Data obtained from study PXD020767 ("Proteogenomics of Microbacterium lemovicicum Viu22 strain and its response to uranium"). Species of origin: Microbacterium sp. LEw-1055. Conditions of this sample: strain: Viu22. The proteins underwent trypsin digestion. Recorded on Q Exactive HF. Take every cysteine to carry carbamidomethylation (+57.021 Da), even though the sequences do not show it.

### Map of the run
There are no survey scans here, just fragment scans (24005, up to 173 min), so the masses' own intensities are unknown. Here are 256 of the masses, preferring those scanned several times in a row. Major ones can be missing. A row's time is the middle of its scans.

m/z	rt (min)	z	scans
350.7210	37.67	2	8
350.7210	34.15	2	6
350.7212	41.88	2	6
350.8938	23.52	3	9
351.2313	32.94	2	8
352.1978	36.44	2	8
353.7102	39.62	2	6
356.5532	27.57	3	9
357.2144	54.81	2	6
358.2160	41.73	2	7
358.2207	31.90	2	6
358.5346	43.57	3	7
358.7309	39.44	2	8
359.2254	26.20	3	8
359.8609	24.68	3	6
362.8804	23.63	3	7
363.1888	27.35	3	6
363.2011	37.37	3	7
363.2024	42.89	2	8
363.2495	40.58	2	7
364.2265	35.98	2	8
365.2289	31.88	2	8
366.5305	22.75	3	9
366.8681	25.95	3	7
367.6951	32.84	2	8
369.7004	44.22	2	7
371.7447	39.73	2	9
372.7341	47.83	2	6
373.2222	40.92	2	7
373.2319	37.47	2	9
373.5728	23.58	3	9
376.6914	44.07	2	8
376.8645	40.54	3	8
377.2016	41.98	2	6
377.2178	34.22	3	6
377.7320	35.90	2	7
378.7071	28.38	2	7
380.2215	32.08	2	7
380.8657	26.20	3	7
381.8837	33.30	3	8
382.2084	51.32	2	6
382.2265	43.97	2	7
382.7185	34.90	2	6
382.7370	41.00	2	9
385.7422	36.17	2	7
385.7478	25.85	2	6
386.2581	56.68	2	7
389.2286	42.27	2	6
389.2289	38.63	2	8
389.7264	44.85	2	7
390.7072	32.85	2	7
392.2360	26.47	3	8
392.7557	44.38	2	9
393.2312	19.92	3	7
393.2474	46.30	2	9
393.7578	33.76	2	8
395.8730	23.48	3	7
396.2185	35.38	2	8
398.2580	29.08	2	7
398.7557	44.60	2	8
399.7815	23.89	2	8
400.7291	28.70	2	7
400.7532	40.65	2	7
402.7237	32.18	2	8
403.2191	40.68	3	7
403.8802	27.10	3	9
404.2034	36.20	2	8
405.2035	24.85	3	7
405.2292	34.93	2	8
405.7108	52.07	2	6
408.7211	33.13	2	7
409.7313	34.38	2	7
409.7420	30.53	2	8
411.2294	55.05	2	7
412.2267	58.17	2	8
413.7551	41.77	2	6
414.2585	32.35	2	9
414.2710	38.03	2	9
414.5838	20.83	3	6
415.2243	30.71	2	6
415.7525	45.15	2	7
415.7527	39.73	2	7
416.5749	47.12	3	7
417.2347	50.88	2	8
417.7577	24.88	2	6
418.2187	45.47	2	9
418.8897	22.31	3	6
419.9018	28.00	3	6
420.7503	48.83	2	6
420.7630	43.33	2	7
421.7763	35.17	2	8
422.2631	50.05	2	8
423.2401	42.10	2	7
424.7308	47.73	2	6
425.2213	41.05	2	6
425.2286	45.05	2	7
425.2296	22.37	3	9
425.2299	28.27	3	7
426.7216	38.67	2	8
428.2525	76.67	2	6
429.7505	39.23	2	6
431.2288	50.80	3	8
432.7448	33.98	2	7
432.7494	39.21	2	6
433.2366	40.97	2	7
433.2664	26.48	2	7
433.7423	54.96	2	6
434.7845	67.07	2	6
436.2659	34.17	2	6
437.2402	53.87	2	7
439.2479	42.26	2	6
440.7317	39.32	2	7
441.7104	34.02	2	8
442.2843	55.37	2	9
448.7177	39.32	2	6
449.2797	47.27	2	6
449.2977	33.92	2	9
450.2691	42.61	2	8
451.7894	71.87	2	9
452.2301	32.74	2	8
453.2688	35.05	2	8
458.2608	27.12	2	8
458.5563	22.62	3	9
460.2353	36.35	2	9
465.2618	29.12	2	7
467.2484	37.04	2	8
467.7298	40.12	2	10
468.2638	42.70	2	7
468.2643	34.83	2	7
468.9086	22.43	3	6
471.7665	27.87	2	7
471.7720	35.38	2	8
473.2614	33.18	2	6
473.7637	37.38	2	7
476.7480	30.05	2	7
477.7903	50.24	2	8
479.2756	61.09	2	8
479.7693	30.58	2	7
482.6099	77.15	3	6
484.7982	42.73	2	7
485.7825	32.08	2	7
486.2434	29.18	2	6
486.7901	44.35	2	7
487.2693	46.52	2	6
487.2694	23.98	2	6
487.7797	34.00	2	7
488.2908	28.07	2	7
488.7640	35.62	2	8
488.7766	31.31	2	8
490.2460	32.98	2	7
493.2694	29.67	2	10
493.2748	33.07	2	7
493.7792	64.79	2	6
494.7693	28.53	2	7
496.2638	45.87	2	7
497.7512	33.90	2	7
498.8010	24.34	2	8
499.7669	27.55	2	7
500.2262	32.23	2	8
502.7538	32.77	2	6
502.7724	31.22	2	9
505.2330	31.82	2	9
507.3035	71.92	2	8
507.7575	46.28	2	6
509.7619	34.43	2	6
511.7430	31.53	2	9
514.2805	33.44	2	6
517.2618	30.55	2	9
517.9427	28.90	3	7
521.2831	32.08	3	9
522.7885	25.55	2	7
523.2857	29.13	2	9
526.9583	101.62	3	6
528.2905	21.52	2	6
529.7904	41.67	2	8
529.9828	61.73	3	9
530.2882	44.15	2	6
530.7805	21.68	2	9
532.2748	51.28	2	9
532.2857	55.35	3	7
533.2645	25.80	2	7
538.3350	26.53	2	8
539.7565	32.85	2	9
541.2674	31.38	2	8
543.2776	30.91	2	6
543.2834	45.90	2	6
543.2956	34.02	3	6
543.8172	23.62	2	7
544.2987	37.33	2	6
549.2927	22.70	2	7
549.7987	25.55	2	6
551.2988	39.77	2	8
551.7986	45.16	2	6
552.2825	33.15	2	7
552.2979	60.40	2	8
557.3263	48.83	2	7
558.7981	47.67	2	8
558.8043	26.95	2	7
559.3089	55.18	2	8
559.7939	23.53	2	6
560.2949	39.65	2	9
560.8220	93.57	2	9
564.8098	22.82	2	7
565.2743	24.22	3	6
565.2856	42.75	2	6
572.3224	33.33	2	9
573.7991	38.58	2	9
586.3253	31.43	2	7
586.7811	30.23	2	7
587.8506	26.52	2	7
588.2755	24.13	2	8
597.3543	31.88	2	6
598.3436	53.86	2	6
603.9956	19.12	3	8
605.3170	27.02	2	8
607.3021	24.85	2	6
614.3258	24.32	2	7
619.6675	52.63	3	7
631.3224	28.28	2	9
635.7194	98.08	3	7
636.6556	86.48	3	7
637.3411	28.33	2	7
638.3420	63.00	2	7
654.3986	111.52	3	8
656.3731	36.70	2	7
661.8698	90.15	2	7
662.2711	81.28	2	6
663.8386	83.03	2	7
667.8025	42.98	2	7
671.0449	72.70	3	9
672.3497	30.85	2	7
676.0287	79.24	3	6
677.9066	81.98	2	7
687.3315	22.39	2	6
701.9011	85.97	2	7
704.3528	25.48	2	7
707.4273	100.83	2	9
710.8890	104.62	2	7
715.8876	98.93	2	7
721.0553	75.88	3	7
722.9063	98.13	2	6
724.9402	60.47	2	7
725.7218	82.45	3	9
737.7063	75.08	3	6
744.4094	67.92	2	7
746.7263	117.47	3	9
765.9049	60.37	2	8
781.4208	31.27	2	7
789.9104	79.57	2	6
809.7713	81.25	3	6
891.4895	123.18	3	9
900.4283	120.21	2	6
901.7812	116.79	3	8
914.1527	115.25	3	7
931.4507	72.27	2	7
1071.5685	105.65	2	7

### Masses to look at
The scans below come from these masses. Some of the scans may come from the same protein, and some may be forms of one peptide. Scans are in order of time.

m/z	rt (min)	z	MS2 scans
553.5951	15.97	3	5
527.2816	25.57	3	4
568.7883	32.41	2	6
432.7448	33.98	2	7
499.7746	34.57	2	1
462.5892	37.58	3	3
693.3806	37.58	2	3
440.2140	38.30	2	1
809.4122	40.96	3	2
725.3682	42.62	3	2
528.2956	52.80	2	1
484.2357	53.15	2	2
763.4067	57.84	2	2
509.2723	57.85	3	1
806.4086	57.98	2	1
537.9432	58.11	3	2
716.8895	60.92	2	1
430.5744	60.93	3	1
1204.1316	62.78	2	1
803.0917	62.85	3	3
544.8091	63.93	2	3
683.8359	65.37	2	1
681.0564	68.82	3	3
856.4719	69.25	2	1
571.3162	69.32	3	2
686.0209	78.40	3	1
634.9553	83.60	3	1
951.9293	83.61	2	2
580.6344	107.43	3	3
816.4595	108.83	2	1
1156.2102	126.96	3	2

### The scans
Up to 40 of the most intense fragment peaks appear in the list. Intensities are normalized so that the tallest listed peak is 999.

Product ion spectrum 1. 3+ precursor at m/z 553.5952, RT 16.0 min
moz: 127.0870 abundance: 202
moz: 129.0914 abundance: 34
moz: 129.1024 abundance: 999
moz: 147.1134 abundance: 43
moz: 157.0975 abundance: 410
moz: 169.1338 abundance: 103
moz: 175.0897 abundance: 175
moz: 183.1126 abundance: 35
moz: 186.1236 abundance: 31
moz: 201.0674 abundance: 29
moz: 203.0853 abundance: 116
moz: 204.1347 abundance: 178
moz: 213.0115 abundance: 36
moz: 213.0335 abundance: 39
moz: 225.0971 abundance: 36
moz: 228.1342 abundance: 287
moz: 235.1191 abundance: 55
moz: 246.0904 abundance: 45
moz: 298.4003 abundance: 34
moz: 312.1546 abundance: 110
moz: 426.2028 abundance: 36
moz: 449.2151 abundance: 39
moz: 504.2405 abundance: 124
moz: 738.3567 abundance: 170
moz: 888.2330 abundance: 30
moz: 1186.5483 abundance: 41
Interpreted peaks:
129.10: a2
147.11: y1
157.10: b2
175.09: int AM-CO
186.12: y2-H2O
203.09: int AM
204.13: y2
228.13: b3
235.12: int HP
246.09: int MN
312.15: int PVD
449.22: int PVDH
504.24: y6
738.36: y8
1186.55: y12
Putative IDs:
#1 GVAMNPVDHPHGGGEGK | probable
Source protein: Large ribosomal subunit protein uL2 (rplB, A0A147F533, Microbacterium testaceum)

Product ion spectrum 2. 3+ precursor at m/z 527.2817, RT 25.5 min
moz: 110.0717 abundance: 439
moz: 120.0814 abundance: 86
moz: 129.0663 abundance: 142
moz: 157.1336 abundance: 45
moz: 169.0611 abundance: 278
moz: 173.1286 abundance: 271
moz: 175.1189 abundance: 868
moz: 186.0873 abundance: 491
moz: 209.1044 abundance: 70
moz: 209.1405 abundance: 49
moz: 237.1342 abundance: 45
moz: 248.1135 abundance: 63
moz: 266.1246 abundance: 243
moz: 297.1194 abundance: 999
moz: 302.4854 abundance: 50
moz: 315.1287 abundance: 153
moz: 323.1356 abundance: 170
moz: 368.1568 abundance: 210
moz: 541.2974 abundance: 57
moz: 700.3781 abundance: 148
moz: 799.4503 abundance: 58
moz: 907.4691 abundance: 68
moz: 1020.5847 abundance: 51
Interpreted peaks: no assignments
Putative IDs: not identified

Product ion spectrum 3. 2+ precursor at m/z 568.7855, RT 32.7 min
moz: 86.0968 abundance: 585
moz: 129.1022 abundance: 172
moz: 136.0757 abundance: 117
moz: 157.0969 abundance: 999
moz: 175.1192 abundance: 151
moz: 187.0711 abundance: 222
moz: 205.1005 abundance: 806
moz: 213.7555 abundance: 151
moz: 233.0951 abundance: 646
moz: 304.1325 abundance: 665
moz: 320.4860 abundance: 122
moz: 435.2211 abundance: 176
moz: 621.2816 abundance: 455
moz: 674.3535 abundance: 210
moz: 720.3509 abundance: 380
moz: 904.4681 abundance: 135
Interpreted peaks:
86.10: L/I immonium
129.10: y1-H2O
157.10: int VG
187.07: int GE
205.10: a2
233.10: b2
304.13: b3
435.22: y5
621.28: y7
720.35: y8
904.47: y10
Putative IDs:
#1 TMALVGESGSGK | probable

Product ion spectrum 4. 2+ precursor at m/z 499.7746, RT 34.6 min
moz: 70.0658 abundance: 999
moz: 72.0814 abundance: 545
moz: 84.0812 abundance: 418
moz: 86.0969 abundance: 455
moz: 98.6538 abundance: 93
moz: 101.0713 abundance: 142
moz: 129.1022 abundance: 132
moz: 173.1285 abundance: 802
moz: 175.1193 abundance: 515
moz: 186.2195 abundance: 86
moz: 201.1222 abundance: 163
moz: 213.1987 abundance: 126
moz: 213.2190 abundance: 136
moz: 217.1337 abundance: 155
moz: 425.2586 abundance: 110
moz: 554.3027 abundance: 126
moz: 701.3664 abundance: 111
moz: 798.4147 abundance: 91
Interpreted peaks:
70.07: P immonium
72.08: V immonium
86.10: L/I immonium
173.13: a2
175.12: y1
201.12: b2
425.26: y3
554.30: y4
701.37: y5
798.41: y6
Putative IDs:
#1 TVPFEHIR | confident

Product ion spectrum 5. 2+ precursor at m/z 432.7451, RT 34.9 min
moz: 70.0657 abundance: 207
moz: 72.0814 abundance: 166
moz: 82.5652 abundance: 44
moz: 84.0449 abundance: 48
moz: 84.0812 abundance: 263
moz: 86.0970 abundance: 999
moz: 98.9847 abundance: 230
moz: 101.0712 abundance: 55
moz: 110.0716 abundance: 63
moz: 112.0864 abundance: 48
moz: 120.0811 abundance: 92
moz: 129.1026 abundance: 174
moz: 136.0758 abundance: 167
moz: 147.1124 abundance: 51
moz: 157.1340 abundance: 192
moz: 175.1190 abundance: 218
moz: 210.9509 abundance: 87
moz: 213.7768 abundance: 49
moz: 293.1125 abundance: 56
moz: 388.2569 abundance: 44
Interpreted peaks: no assignments
Putative IDs: unknown

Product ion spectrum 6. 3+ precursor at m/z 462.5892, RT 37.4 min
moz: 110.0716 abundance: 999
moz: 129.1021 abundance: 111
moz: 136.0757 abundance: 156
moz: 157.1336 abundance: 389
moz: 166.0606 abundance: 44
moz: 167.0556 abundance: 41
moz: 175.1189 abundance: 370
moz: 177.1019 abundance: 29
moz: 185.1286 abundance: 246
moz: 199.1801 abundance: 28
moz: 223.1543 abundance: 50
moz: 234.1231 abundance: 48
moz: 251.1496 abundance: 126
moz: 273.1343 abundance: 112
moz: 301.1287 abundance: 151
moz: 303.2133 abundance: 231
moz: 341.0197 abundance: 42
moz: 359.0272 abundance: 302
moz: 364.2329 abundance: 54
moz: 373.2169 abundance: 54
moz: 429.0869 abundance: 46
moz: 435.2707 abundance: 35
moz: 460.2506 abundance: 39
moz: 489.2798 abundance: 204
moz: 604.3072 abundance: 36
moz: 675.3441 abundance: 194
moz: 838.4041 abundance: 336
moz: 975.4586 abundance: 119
Interpreted peaks:
110.07: H immonium
136.08: Y immonium
157.13: a2
175.12: y1
185.13: b2
223.15: int LH-CO
251.15: int LH
273.13: int HY-CO
301.13: int HY
303.21: y2
364.23: int LLH
435.27: int ALLH
489.28: y4
604.31: y5
675.34: y6
838.40: y7
975.46: y8
Putative IDs:
#1 IALLHYADGEKR | confident
Source protein: Large ribosomal subunit protein uL2 (rplB, A0A147F533, Microbacterium testaceum)

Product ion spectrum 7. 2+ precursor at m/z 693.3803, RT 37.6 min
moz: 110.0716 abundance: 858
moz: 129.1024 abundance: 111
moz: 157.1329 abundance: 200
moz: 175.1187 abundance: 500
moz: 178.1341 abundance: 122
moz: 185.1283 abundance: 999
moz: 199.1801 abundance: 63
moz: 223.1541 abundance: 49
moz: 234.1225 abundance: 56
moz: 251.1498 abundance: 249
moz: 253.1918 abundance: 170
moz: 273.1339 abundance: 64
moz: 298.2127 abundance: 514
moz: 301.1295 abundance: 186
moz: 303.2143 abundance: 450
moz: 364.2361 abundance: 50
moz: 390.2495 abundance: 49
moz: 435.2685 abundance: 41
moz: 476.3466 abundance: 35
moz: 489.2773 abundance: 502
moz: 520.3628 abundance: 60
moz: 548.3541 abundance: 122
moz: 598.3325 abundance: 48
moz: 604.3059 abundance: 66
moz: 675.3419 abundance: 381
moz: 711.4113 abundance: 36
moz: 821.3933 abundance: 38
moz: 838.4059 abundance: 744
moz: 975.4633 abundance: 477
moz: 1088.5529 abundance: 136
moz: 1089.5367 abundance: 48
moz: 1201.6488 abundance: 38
The same neutral mass as scan 6, in a different charge state and at about the same time. The peaks in common include scan 6's b2, y1, y2, y4, y5, y6, y7 and y8.
Interpreted peaks:
110.07: H immonium
157.13: a2
175.12: y1
185.13: b2
223.15: int LH-CO
251.15: int LH
273.13: int HY-CO
298.21: b3
301.13: int HY
303.21: y2
364.24: int LLH
435.27: int ALLH
489.28: y4
520.36: a5
548.35: b5
604.31: y5
675.34: y6
838.41: y7
975.46: y8
1088.55: y9
Putative IDs:
#1 IALLHYADGEKR | confident
Source protein: Large ribosomal subunit protein uL2 (rplB, A0A147F533, Microbacterium testaceum)

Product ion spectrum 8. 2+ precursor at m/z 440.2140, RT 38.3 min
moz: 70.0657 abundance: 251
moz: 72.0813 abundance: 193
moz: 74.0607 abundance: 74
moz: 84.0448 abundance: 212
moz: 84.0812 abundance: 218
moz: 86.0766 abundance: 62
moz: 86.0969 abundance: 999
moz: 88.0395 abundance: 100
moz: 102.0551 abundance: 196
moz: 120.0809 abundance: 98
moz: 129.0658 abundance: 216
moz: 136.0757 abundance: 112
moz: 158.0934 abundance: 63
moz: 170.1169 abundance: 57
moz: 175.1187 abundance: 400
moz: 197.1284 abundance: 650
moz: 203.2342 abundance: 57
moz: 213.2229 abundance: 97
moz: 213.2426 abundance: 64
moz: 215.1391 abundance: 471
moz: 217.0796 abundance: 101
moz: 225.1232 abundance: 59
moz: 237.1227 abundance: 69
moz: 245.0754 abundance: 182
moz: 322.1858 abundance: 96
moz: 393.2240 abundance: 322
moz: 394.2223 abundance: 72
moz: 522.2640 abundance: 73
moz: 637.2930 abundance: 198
Interpreted peaks:
84.04: E-H2O immonium
86.10: L/I immonium
88.04: D immonium
102.06: a1
120.08: F immonium
158.09: y1-NH3
175.12: y1
215.14: a2
217.08: int DE-CO
225.12: b2-H2O
245.08: int DE
322.19: y2
393.22: y3
522.26: y4
637.29: y5
Putative IDs:
#1 EIDEAFR | confident
Source protein: Ribonucleoside-diphosphate reductase subunit beta (MTE01_09550, A0A4Y3QLH7, Microbacterium testaceum)

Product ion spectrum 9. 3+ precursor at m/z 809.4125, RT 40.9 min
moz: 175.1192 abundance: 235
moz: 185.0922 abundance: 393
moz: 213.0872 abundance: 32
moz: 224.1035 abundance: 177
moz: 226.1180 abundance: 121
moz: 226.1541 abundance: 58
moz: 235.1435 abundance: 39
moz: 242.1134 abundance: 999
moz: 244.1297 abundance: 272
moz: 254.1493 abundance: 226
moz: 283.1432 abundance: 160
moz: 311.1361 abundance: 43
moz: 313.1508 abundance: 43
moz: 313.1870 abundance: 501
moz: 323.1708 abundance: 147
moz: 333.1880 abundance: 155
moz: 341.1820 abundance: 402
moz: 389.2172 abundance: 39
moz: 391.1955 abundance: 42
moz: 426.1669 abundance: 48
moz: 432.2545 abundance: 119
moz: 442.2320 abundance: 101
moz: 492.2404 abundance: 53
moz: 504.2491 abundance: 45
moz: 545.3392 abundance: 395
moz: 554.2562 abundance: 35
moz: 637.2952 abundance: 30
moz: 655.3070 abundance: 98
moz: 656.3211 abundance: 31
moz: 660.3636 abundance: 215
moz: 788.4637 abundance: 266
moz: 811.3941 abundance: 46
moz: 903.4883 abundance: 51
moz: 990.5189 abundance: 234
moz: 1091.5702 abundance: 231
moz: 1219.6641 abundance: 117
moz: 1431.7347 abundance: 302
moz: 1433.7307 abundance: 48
Interpreted peaks: no assignments
Putative IDs: unidentified

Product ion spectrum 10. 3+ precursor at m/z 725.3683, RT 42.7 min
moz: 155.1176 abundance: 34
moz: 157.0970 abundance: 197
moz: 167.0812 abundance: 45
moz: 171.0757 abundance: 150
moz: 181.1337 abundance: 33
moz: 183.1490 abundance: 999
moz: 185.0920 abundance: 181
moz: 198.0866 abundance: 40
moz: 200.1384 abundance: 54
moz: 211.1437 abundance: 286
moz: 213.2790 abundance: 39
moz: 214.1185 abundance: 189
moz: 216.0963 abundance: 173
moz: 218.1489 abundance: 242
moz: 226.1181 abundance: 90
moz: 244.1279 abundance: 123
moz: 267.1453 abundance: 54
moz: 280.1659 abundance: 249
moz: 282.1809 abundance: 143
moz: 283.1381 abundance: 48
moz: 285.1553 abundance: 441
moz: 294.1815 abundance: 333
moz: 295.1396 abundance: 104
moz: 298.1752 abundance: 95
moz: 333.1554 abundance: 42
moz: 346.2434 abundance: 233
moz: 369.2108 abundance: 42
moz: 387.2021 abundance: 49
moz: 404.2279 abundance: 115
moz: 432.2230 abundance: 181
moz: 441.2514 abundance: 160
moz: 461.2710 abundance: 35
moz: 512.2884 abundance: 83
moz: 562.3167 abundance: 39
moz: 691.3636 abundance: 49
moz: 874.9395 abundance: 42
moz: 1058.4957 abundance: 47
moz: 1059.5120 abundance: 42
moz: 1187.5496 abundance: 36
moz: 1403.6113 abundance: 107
Interpreted peaks:
198.09: b3-H2O
200.14: y2-H2O
216.10: b3
218.15: y2
295.14: b4-H2O
346.24: y3
461.27: y4
562.32: y5
691.36: y6
874.94: y16++
Putative IDs:
#1 GASPIAESDGRITIDETDKAK | probable

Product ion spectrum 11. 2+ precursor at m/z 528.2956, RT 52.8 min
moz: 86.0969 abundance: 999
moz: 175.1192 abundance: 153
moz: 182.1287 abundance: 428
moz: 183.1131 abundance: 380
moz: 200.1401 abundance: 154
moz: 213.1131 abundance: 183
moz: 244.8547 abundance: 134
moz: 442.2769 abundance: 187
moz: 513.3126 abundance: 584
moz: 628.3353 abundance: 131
Interpreted peaks:
86.10: L/I immonium
175.12: y1
200.14: a2
442.28: y4
513.31: y5
628.34: y6
Putative IDs:
#1 QVSLDAPLGR | probable

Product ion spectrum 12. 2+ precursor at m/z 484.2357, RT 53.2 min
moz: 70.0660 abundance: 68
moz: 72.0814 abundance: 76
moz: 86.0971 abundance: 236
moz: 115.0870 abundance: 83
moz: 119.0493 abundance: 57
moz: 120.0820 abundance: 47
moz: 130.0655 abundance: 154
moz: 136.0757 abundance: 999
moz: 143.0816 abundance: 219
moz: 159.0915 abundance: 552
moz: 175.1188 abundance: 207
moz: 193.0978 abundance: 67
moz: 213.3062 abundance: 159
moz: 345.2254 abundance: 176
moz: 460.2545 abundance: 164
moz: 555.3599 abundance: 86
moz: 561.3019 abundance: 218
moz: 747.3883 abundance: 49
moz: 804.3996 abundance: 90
Interpreted peaks:
72.08: V immonium
136.08: Y immonium
159.09: W immonium
175.12: y1
193.10: a2
345.23: y3
460.25: y4
561.30: y5
747.39: y6
804.40: y7
Putative IDs:
#1 YGWTDVAR | confident
Source protein: Succinyl-diaminopimelate desuccinylase (MTE01_20880, A0A4Y3QNA4, Microbacterium testaceum)

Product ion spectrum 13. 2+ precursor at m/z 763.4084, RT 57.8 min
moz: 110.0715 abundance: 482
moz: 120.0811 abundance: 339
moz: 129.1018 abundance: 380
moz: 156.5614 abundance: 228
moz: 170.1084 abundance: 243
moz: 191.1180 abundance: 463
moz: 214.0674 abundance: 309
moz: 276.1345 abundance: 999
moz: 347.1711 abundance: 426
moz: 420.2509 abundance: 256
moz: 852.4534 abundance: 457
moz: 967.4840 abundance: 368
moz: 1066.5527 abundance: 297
Interpreted peaks:
120.08: F immonium
191.12: a2
276.13: b3
347.17: b4
852.45: y7
967.48: y8
1066.55: y9
Putative IDs:
#1 AFGAIVDKSYEGIR | probable

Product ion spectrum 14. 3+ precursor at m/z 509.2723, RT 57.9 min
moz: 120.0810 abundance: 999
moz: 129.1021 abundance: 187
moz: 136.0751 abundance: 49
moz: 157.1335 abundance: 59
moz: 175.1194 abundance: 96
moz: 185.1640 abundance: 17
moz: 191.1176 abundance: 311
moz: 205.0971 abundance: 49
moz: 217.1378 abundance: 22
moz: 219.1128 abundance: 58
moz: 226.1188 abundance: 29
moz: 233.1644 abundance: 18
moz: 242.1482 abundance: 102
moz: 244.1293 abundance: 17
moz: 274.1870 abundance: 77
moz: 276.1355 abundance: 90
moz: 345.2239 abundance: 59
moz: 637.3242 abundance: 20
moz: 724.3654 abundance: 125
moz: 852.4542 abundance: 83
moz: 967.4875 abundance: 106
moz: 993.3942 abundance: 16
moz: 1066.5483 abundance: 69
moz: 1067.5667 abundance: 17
The same neutral mass as scan 13, at another charge and at about the same time. Recurring here: that scan's b3, y7, y8 and y9.
Interpreted peaks:
120.08: F immonium
136.08: Y immonium
175.12: y1
191.12: a2
205.10: int FG
219.11: b2
242.15: int GAI
244.13: int DK
276.14: b3
345.22: y3
637.32: y5
724.37: y6
852.45: y7
967.49: y8
1066.55: y9
Putative IDs:
#1 AFGAIVDKSYEGIR | confident

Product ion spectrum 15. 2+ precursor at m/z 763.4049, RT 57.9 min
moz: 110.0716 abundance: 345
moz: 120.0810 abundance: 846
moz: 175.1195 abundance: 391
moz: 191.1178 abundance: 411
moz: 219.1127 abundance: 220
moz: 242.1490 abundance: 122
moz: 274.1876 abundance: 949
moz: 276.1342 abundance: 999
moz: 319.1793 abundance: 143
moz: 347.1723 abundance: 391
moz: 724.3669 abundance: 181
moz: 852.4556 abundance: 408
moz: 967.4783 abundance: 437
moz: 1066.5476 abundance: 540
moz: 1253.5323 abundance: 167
Same neutral mass as scan 14, at another charge and at about the same time. The peaks in common include scan 14's b2, b3, y1, y6, y7, y8 and y9.
Interpreted peaks:
120.08: F immonium
175.12: y1
191.12: a2
219.11: b2
242.15: int GAI
276.13: b3
319.18: a4
347.17: b4
724.37: y6
852.46: y7
967.48: y8
1066.55: y9
Putative IDs:
#1 AFGAIVDKSYEGIR | confident

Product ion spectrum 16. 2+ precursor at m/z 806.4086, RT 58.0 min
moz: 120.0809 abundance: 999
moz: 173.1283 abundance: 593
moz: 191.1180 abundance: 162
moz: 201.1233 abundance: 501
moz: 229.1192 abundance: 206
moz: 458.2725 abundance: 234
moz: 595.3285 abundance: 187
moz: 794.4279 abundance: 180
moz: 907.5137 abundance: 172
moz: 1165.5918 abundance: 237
Interpreted peaks:
120.08: F immonium
201.12: a2
229.12: b2
458.27: y4
595.33: y5
794.43: y7
907.51: y8
1165.59: y10
Putative IDs:
#1 EVAFEELAQHPVSR | probable

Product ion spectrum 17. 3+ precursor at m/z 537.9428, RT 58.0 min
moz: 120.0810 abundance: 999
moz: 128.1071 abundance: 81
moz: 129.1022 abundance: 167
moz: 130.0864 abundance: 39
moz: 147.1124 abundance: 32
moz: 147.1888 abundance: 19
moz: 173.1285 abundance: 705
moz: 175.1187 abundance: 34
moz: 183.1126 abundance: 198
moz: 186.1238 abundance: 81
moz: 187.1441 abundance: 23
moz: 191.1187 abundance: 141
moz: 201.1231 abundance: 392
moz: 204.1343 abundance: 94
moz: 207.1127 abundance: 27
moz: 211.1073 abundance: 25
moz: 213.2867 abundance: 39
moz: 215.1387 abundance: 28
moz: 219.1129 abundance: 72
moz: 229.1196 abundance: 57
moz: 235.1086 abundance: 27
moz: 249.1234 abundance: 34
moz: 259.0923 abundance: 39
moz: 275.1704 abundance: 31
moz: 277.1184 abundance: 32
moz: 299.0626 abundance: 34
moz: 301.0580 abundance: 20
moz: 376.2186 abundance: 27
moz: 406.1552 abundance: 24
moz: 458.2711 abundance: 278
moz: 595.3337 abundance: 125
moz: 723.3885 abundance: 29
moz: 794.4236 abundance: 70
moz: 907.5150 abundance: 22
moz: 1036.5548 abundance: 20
Same neutral mass as scan 16, in a different charge state and at about the same time. Shared peaks include scan 16's b2, y4, y5, y7 and y8.
Interpreted peaks:
120.08: F immonium
175.12: y1
191.12: int AF-CO
201.12: a2
211.11: b2-H2O
219.11: int AF
229.12: b2
249.12: int FE-CO
259.09: int EE
277.12: int FE
458.27: y4
595.33: y5
723.39: y6
794.42: y7
907.52: y8
1036.55: y9
Putative IDs:
#1 EVAFEELAQHPVSR | confident

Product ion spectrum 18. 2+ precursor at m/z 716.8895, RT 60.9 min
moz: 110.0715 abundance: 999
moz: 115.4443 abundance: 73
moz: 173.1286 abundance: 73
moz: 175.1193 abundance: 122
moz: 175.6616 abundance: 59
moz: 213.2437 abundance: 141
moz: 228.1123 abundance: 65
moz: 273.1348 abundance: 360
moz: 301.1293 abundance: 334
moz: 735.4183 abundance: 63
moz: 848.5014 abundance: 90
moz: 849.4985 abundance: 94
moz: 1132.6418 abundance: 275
Interpreted peaks:
110.07: H immonium
175.12: y1
273.13: a2
301.13: b2
735.42: y7
848.50: y8
849.50: y8 isotope
1132.64: y11
Putative IDs:
#1 HYNAVIFATGAIR | probable
Source protein: ferredoxin--NADP(+) reductase (PWF71_13845, A0AAJ5SKX8, Microbacterium maritypicum)

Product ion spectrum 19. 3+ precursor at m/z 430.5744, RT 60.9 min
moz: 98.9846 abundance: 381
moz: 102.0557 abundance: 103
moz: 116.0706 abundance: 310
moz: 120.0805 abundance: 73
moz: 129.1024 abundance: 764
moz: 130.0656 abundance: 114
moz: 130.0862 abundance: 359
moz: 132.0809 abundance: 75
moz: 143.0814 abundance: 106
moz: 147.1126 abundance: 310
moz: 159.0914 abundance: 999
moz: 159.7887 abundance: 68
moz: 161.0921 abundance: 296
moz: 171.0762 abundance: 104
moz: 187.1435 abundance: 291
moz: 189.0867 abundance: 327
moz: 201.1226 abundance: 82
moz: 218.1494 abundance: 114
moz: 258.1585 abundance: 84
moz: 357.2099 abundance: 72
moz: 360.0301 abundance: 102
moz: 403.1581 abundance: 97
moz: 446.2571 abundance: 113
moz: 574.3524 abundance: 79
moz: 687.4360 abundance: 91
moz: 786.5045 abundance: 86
Interpreted peaks:
102.06: E immonium
129.10: y1-H2O
130.09: y1-NH3
147.11: y1
159.09: W immonium
161.09: a2
171.08: b2-H2O
189.09: b2
201.12: y2-NH3
218.15: y2
357.21: int LKD
403.16: int SEW
446.26: y4
574.35: y5
687.44: y6
786.50: y7
Putative IDs:
#1 TSEWVLKDLAK | confident
Source protein: NADH dehydrogenase (NS220_12280, A0A147EVG0, Microbacterium testaceum)

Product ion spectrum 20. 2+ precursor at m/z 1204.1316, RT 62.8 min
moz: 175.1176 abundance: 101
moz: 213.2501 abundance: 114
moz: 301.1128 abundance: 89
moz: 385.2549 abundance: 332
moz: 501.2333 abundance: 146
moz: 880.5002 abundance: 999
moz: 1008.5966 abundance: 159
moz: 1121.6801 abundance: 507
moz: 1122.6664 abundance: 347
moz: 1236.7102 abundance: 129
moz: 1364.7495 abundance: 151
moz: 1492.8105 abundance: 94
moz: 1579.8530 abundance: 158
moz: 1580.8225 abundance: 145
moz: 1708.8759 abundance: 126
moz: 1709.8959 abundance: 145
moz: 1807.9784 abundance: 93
Interpreted peaks:
175.12: y1
301.11: int QGD
385.25: y3
501.23: b5
880.50: y8
1008.60: y9
1121.68: y10
1236.71: y11
1364.75: y13
1492.81: y15
1579.85: y16
1708.88: y17
1807.98: y18
Putative IDs:
#1 LSQGDVVESGAGADIKPGNNLPLR | confident
Source protein: Large ribosomal subunit protein uL2 (rplB, A0A147F533, Microbacterium testaceum)

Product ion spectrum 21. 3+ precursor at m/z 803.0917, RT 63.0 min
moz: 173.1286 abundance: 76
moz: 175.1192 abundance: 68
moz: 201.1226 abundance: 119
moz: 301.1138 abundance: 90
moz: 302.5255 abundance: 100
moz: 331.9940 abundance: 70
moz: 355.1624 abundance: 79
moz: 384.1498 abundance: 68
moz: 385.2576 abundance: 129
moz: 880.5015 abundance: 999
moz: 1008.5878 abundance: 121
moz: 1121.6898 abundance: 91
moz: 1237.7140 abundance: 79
Same neutral mass as scan 20, in a different charge state and at about the same time. The peaks in common include scan 20's y1, y3, y8, y9 and y10.
Interpreted peaks:
173.13: a2
175.12: y1
201.12: b2
301.11: int QGD
385.26: y3
880.50: y8
1008.59: y9
1121.69: y10
Putative IDs:
#1 LSQGDVVESGAGADIKPGNNLPLR | probable
Source protein: Large ribosomal subunit protein uL2 (rplB, A0A147F533, Microbacterium testaceum)

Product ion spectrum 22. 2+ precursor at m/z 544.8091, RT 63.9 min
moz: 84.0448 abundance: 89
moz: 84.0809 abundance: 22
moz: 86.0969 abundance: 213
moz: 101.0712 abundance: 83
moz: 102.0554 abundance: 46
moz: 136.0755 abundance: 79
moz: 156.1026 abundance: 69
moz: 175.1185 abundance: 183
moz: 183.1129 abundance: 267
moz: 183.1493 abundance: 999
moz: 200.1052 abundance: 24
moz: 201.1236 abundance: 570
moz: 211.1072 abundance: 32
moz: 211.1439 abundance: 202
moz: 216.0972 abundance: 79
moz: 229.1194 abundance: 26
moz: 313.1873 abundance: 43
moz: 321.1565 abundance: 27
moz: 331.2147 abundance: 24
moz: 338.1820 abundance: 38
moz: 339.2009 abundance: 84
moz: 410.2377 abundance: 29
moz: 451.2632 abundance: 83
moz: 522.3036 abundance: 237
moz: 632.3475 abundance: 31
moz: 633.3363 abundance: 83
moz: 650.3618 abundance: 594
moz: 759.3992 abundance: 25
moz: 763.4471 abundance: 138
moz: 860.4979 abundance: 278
Interpreted peaks:
84.04: E-H2O immonium
86.10: L/I immonium
101.07: Q immonium
102.06: a1
136.08: Y immonium
175.12: y1
183.15: int PI-CO
201.12: a2
211.11: b2-H2O
211.14: int PI
229.12: b2
313.19: int IQA
321.16: y2-NH3
338.18: y2
339.20: int PIQ
410.24: int PIQA
451.26: y3
522.30: y4
633.34: y5-NH3
650.36: y5
763.45: y6
860.50: y7
Putative IDs:
#1 EVPIQALYR | likely
#2 EVPLQALYR | unlikely
#3 EVPIQAIYR | unlikely
Mass alone cannot separate the I and L versions.
Source protein: ferredoxin--NADP(+) reductase (PWF71_13845, A0AAJ5SKX8, Microbacterium maritypicum)

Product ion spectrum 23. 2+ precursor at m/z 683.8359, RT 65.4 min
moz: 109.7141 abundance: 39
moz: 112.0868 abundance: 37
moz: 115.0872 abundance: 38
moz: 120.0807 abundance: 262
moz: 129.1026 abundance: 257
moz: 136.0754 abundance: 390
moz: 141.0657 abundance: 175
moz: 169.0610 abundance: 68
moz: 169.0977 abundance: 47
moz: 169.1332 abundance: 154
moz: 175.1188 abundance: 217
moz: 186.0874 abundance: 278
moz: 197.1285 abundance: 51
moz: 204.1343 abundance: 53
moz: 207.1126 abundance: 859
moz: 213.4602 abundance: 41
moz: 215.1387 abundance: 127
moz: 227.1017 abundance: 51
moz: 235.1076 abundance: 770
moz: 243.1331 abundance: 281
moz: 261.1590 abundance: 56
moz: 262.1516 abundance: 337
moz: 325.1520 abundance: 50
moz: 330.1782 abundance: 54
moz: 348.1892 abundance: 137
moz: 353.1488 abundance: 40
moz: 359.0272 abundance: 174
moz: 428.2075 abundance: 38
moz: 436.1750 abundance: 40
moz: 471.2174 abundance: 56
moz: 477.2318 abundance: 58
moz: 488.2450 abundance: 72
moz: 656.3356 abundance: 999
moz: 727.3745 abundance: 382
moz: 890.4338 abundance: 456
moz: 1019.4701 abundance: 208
Interpreted peaks:
112.09: R-NH3 immonium
120.08: F immonium
136.08: Y immonium
169.10: int AP
175.12: y1
207.11: a2
215.14: int LE-CO
227.10: int PE
235.11: b2
243.13: int LE
261.16: int FL
262.15: y2
330.18: b3-H2O
348.19: b3
471.22: y4-NH3
477.23: b4
488.25: y4
656.34: y6
727.37: y7
890.43: y8
1019.47: y9
Putative IDs:
#1 SFLEYAPAPESR | confident

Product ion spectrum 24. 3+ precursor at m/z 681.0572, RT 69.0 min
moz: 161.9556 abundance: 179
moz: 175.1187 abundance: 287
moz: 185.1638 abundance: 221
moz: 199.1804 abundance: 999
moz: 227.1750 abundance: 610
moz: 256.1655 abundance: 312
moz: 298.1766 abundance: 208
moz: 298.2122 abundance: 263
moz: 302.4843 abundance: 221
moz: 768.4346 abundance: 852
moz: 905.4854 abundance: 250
Interpreted peaks:
175.12: y1
199.18: a2
227.18: b2
256.17: int LAA
298.18: int SPL
298.21: b3
768.43: y7
905.49: y8
Putative IDs:
#1 LLAAASPLSIQAHPSIPQAR | probable

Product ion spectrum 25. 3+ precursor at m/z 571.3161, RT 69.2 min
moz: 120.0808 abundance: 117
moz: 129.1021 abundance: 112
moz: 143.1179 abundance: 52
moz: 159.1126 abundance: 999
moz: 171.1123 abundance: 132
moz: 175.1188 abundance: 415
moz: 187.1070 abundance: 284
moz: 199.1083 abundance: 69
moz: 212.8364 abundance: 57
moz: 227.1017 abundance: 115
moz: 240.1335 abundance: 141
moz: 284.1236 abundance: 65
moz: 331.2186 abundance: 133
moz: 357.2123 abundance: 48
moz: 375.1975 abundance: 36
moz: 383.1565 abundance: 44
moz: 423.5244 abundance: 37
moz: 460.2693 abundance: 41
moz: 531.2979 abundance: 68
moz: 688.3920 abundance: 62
Interpreted peaks:
143.12: int IG-CO
159.11: a2
171.11: int IG
175.12: y1
187.11: b2
199.11: int PE-CO
227.10: int PE
284.12: int PEG
331.22: y2
357.21: b4
531.30: y4
Putative IDs:
#1 SVIGLPEGTVLDAERR | probable

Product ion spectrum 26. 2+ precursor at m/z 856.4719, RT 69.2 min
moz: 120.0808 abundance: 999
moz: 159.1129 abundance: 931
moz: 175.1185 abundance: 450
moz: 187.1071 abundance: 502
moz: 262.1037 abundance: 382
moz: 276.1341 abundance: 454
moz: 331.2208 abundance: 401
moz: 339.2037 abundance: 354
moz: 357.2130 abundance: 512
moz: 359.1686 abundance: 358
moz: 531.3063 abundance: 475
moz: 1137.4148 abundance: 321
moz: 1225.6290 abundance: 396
Same neutral mass as scan 25, in a different charge state and at about the same time. Shared peaks include scan 25's b2, b4, y1, y2 and y4.
Interpreted peaks:
159.11: a2
175.12: y1
187.11: b2
331.22: y2
339.20: b4-H2O
357.21: b4
531.31: y4
1225.63: y11-NH3
Putative IDs:
#1 SVIGLPEGTVLDAERR | probable

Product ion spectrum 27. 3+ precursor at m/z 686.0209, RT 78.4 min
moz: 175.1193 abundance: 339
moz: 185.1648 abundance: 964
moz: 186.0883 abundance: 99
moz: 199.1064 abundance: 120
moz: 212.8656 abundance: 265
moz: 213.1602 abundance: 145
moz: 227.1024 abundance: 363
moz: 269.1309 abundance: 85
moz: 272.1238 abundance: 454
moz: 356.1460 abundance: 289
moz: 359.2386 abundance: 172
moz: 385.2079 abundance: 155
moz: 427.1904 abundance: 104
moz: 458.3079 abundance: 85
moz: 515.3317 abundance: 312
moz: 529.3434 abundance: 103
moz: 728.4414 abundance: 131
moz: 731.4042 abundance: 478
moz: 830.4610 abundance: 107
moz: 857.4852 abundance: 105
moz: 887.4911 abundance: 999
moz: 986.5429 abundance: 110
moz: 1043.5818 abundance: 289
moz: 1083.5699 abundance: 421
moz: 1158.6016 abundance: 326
Interpreted peaks:
175.12: y1
186.09: int GAG
356.15: int PEE
359.24: y3
427.19: b6-H2O
458.31: y4
529.34: y5
728.44: y7
857.49: y8
986.54: y9
1083.57: y10
Putative IDs:
#1 SAGTGALVGAGMPEEAQAVALR | probable
Probable co-eluting peptide: LVDGVGVTDVLAGR, 2+, precursor 685.89. Ions: b2 213.16, b4 385.21, y5 515.33, y7 731.40, y9 887.49, y11 1043.58

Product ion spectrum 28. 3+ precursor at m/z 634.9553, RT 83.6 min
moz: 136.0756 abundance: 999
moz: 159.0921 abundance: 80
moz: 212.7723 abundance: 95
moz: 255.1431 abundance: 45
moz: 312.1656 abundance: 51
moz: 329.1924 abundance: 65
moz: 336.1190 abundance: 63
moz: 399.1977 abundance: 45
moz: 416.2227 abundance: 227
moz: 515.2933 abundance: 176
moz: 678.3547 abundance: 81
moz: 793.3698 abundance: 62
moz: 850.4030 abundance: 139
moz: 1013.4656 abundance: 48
Interpreted peaks:
136.08: Y immonium
159.09: W immonium
255.14: y2-NH3
312.17: y3-NH3
329.19: y3
336.12: int YGD
399.20: y4-NH3
416.22: y4
515.29: y5
678.35: y6
850.40: y8
1013.47: y9
Putative IDs:
#1 WSISDTAEYGDYVSGPR | probable
Source protein: Ketol-acid reductoisomerase (NADP(+)) (ilvC, A0A147F7R1, Microbacterium testaceum)

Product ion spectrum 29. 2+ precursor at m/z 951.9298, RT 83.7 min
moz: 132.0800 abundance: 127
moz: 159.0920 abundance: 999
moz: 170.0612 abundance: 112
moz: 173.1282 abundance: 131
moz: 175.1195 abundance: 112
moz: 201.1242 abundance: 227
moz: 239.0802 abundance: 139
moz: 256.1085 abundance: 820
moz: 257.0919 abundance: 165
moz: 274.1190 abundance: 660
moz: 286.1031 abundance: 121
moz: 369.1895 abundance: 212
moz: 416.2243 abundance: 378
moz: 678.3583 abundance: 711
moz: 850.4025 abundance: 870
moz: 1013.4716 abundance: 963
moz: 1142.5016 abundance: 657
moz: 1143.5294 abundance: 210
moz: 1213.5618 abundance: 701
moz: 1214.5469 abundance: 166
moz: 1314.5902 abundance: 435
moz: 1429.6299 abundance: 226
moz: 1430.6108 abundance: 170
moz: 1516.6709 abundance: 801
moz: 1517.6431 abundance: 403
Same neutral mass as scan 28, in a different charge state and at about the same time. Recurring here: that scan's y4, y6, y8 and y9.
Interpreted peaks:
159.09: W immonium
173.13: int SI-CO
175.12: y1
201.12: int SI
256.11: b2-H2O
274.12: b2
369.19: b3-H2O
416.22: y4
678.36: y6
850.40: y8
1013.47: y9
1142.50: y10
1213.56: y11
1314.59: y12
1429.63: y13
1516.67: y14
Putative IDs:
#1 WSISDTAEYGDYVSGPR | confident
Source protein: Ketol-acid reductoisomerase (NADP(+)) (ilvC, A0A147F7R1, Microbacterium testaceum)

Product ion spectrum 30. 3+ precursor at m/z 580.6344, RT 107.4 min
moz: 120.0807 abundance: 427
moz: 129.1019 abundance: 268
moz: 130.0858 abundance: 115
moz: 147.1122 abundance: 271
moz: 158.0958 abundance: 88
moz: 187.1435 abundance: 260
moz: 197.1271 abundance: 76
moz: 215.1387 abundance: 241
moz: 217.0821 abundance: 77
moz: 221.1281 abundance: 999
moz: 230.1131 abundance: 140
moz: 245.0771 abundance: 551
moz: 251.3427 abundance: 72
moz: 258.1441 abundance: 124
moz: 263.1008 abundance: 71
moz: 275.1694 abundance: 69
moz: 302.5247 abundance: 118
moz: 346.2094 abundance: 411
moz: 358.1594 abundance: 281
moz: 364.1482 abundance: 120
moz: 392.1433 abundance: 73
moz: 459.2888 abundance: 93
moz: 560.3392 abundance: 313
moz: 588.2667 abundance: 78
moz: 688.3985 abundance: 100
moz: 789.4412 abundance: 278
Interpreted peaks:
120.08: F immonium
129.10: y1-H2O
130.09: y1-NH3
147.11: y1
187.14: int TL-CO
197.13: int TL-H2O
215.14: int TL
217.08: int DE-CO
221.13: a2
230.11: int TQ
245.08: int DE
258.14: y2-NH3
263.10: int FD
275.17: y2
346.21: y3
358.16: int DEL
364.15: b3
392.14: int FDE
459.29: y4
560.34: y5
588.27: b5-H2O
688.40: y6
789.44: y7
Putative IDs:
#1 TFDELMTLTQTIAQK | confident

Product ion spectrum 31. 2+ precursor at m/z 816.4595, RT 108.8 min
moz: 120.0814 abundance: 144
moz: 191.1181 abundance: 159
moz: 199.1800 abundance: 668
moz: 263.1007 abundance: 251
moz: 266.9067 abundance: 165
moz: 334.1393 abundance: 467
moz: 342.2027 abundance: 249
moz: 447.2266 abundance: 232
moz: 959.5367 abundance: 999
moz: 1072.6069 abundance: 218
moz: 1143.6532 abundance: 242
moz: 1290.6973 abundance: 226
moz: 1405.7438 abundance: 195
Interpreted peaks:
120.08: F immonium
199.18: a2
263.10: int DF
334.14: int DFA
342.20: b3
447.23: int IDFA
959.54: y9
1072.61: y10
1143.65: y11
1290.70: y12
1405.74: y13
Putative IDs:
#1 LIDFAISNLVNSGLR | probable

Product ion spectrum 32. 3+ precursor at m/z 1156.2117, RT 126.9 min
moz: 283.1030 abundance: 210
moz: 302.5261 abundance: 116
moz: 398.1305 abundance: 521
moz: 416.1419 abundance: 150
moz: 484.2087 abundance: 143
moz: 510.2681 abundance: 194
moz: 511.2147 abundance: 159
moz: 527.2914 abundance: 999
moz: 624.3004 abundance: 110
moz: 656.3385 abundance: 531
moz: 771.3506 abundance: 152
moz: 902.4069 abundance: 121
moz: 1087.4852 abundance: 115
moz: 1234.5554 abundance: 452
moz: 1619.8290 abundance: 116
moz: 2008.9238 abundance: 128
Interpreted peaks:
283.10: b3-H2O
398.13: b4-H2O
416.14: b4
510.27: y5-NH3
511.21: b5-H2O
527.29: y5
624.30: b6-H2O
656.34: y6
902.41: y8
1087.49: y10
1234.56: y11
Putative IDs:
#1 EGNDLIAEMEEAGVFDKTALVFGQMDEPPGTR | possible

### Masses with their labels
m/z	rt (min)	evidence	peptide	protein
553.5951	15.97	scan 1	GVAMNPVDHPHGGGEGK	rplB
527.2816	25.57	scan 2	unassigned	-
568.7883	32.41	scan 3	TMALVGESGSGK	-
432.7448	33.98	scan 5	unassigned	-
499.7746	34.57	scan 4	TVPFEHIR	-
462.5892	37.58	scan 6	IALLHYADGEKR	rplB
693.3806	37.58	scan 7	IALLHYADGEKR	rplB
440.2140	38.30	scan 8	EIDEAFR	Ribonucleoside-diphosphate reductase subunit beta (A0A4Y3QLH7)
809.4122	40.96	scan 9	unassigned	-
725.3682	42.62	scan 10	GASPIAESDGRITIDETDKAK	-
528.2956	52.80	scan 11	QVSLDAPLGR	-
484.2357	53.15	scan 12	YGWTDVAR	Succinyl-diaminopimelate desuccinylase (A0A4Y3QNA4)
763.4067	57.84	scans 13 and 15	AFGAIVDKSYEGIR	-
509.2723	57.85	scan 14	AFGAIVDKSYEGIR	-
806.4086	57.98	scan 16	EVAFEELAQHPVSR	-
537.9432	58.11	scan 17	EVAFEELAQHPVSR	-
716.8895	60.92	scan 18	HYNAVIFATGAIR	ferredoxin--NADP(+) reductase (A0AAJ5SKX8)
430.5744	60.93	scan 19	TSEWVLKDLAK	NADH dehydrogenase (A0A147EVG0)
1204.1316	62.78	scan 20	LSQGDVVESGAGADIKPGNNLPLR	rplB
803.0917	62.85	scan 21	LSQGDVVESGAGADIKPGNNLPLR	rplB
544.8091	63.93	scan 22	EVPIQALYR (I or L uncertain)	ferredoxin--NADP(+) reductase (A0AAJ5SKX8)
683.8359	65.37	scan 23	SFLEYAPAPESR	-
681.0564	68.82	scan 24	LLAAASPLSIQAHPSIPQAR	-
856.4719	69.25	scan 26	SVIGLPEGTVLDAERR	-
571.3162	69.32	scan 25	SVIGLPEGTVLDAERR	-
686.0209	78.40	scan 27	SAGTGALVGAGMPEEAQAVALR	-
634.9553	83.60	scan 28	WSISDTAEYGDYVSGPR	ilvC
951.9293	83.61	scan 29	WSISDTAEYGDYVSGPR	ilvC
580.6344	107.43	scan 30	TFDELMTLTQTIAQK	-
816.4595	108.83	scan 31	LIDFAISNLVNSGLR	-
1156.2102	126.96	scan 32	EGNDLIAEMEEAGVFDKTALVFGQMDEPPGTR (uncertain)	-

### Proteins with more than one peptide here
- Scans 1, 6, 7, 20 and 21: 3 peptides of Large ribosomal subunit protein uL2 (rplB, A0A147F533, Microbacterium testaceum). These scans cover residues 92-103, 111-134 and 223-239 of its 279 residues.
- Scans 18 and 22: 2 peptides of ferredoxin--NADP(+) reductase (PWF71_13845, A0AAJ5SKX8, Microbacterium maritypicum). These scans cover residues 93-105 and 312-320 of its 457 residues.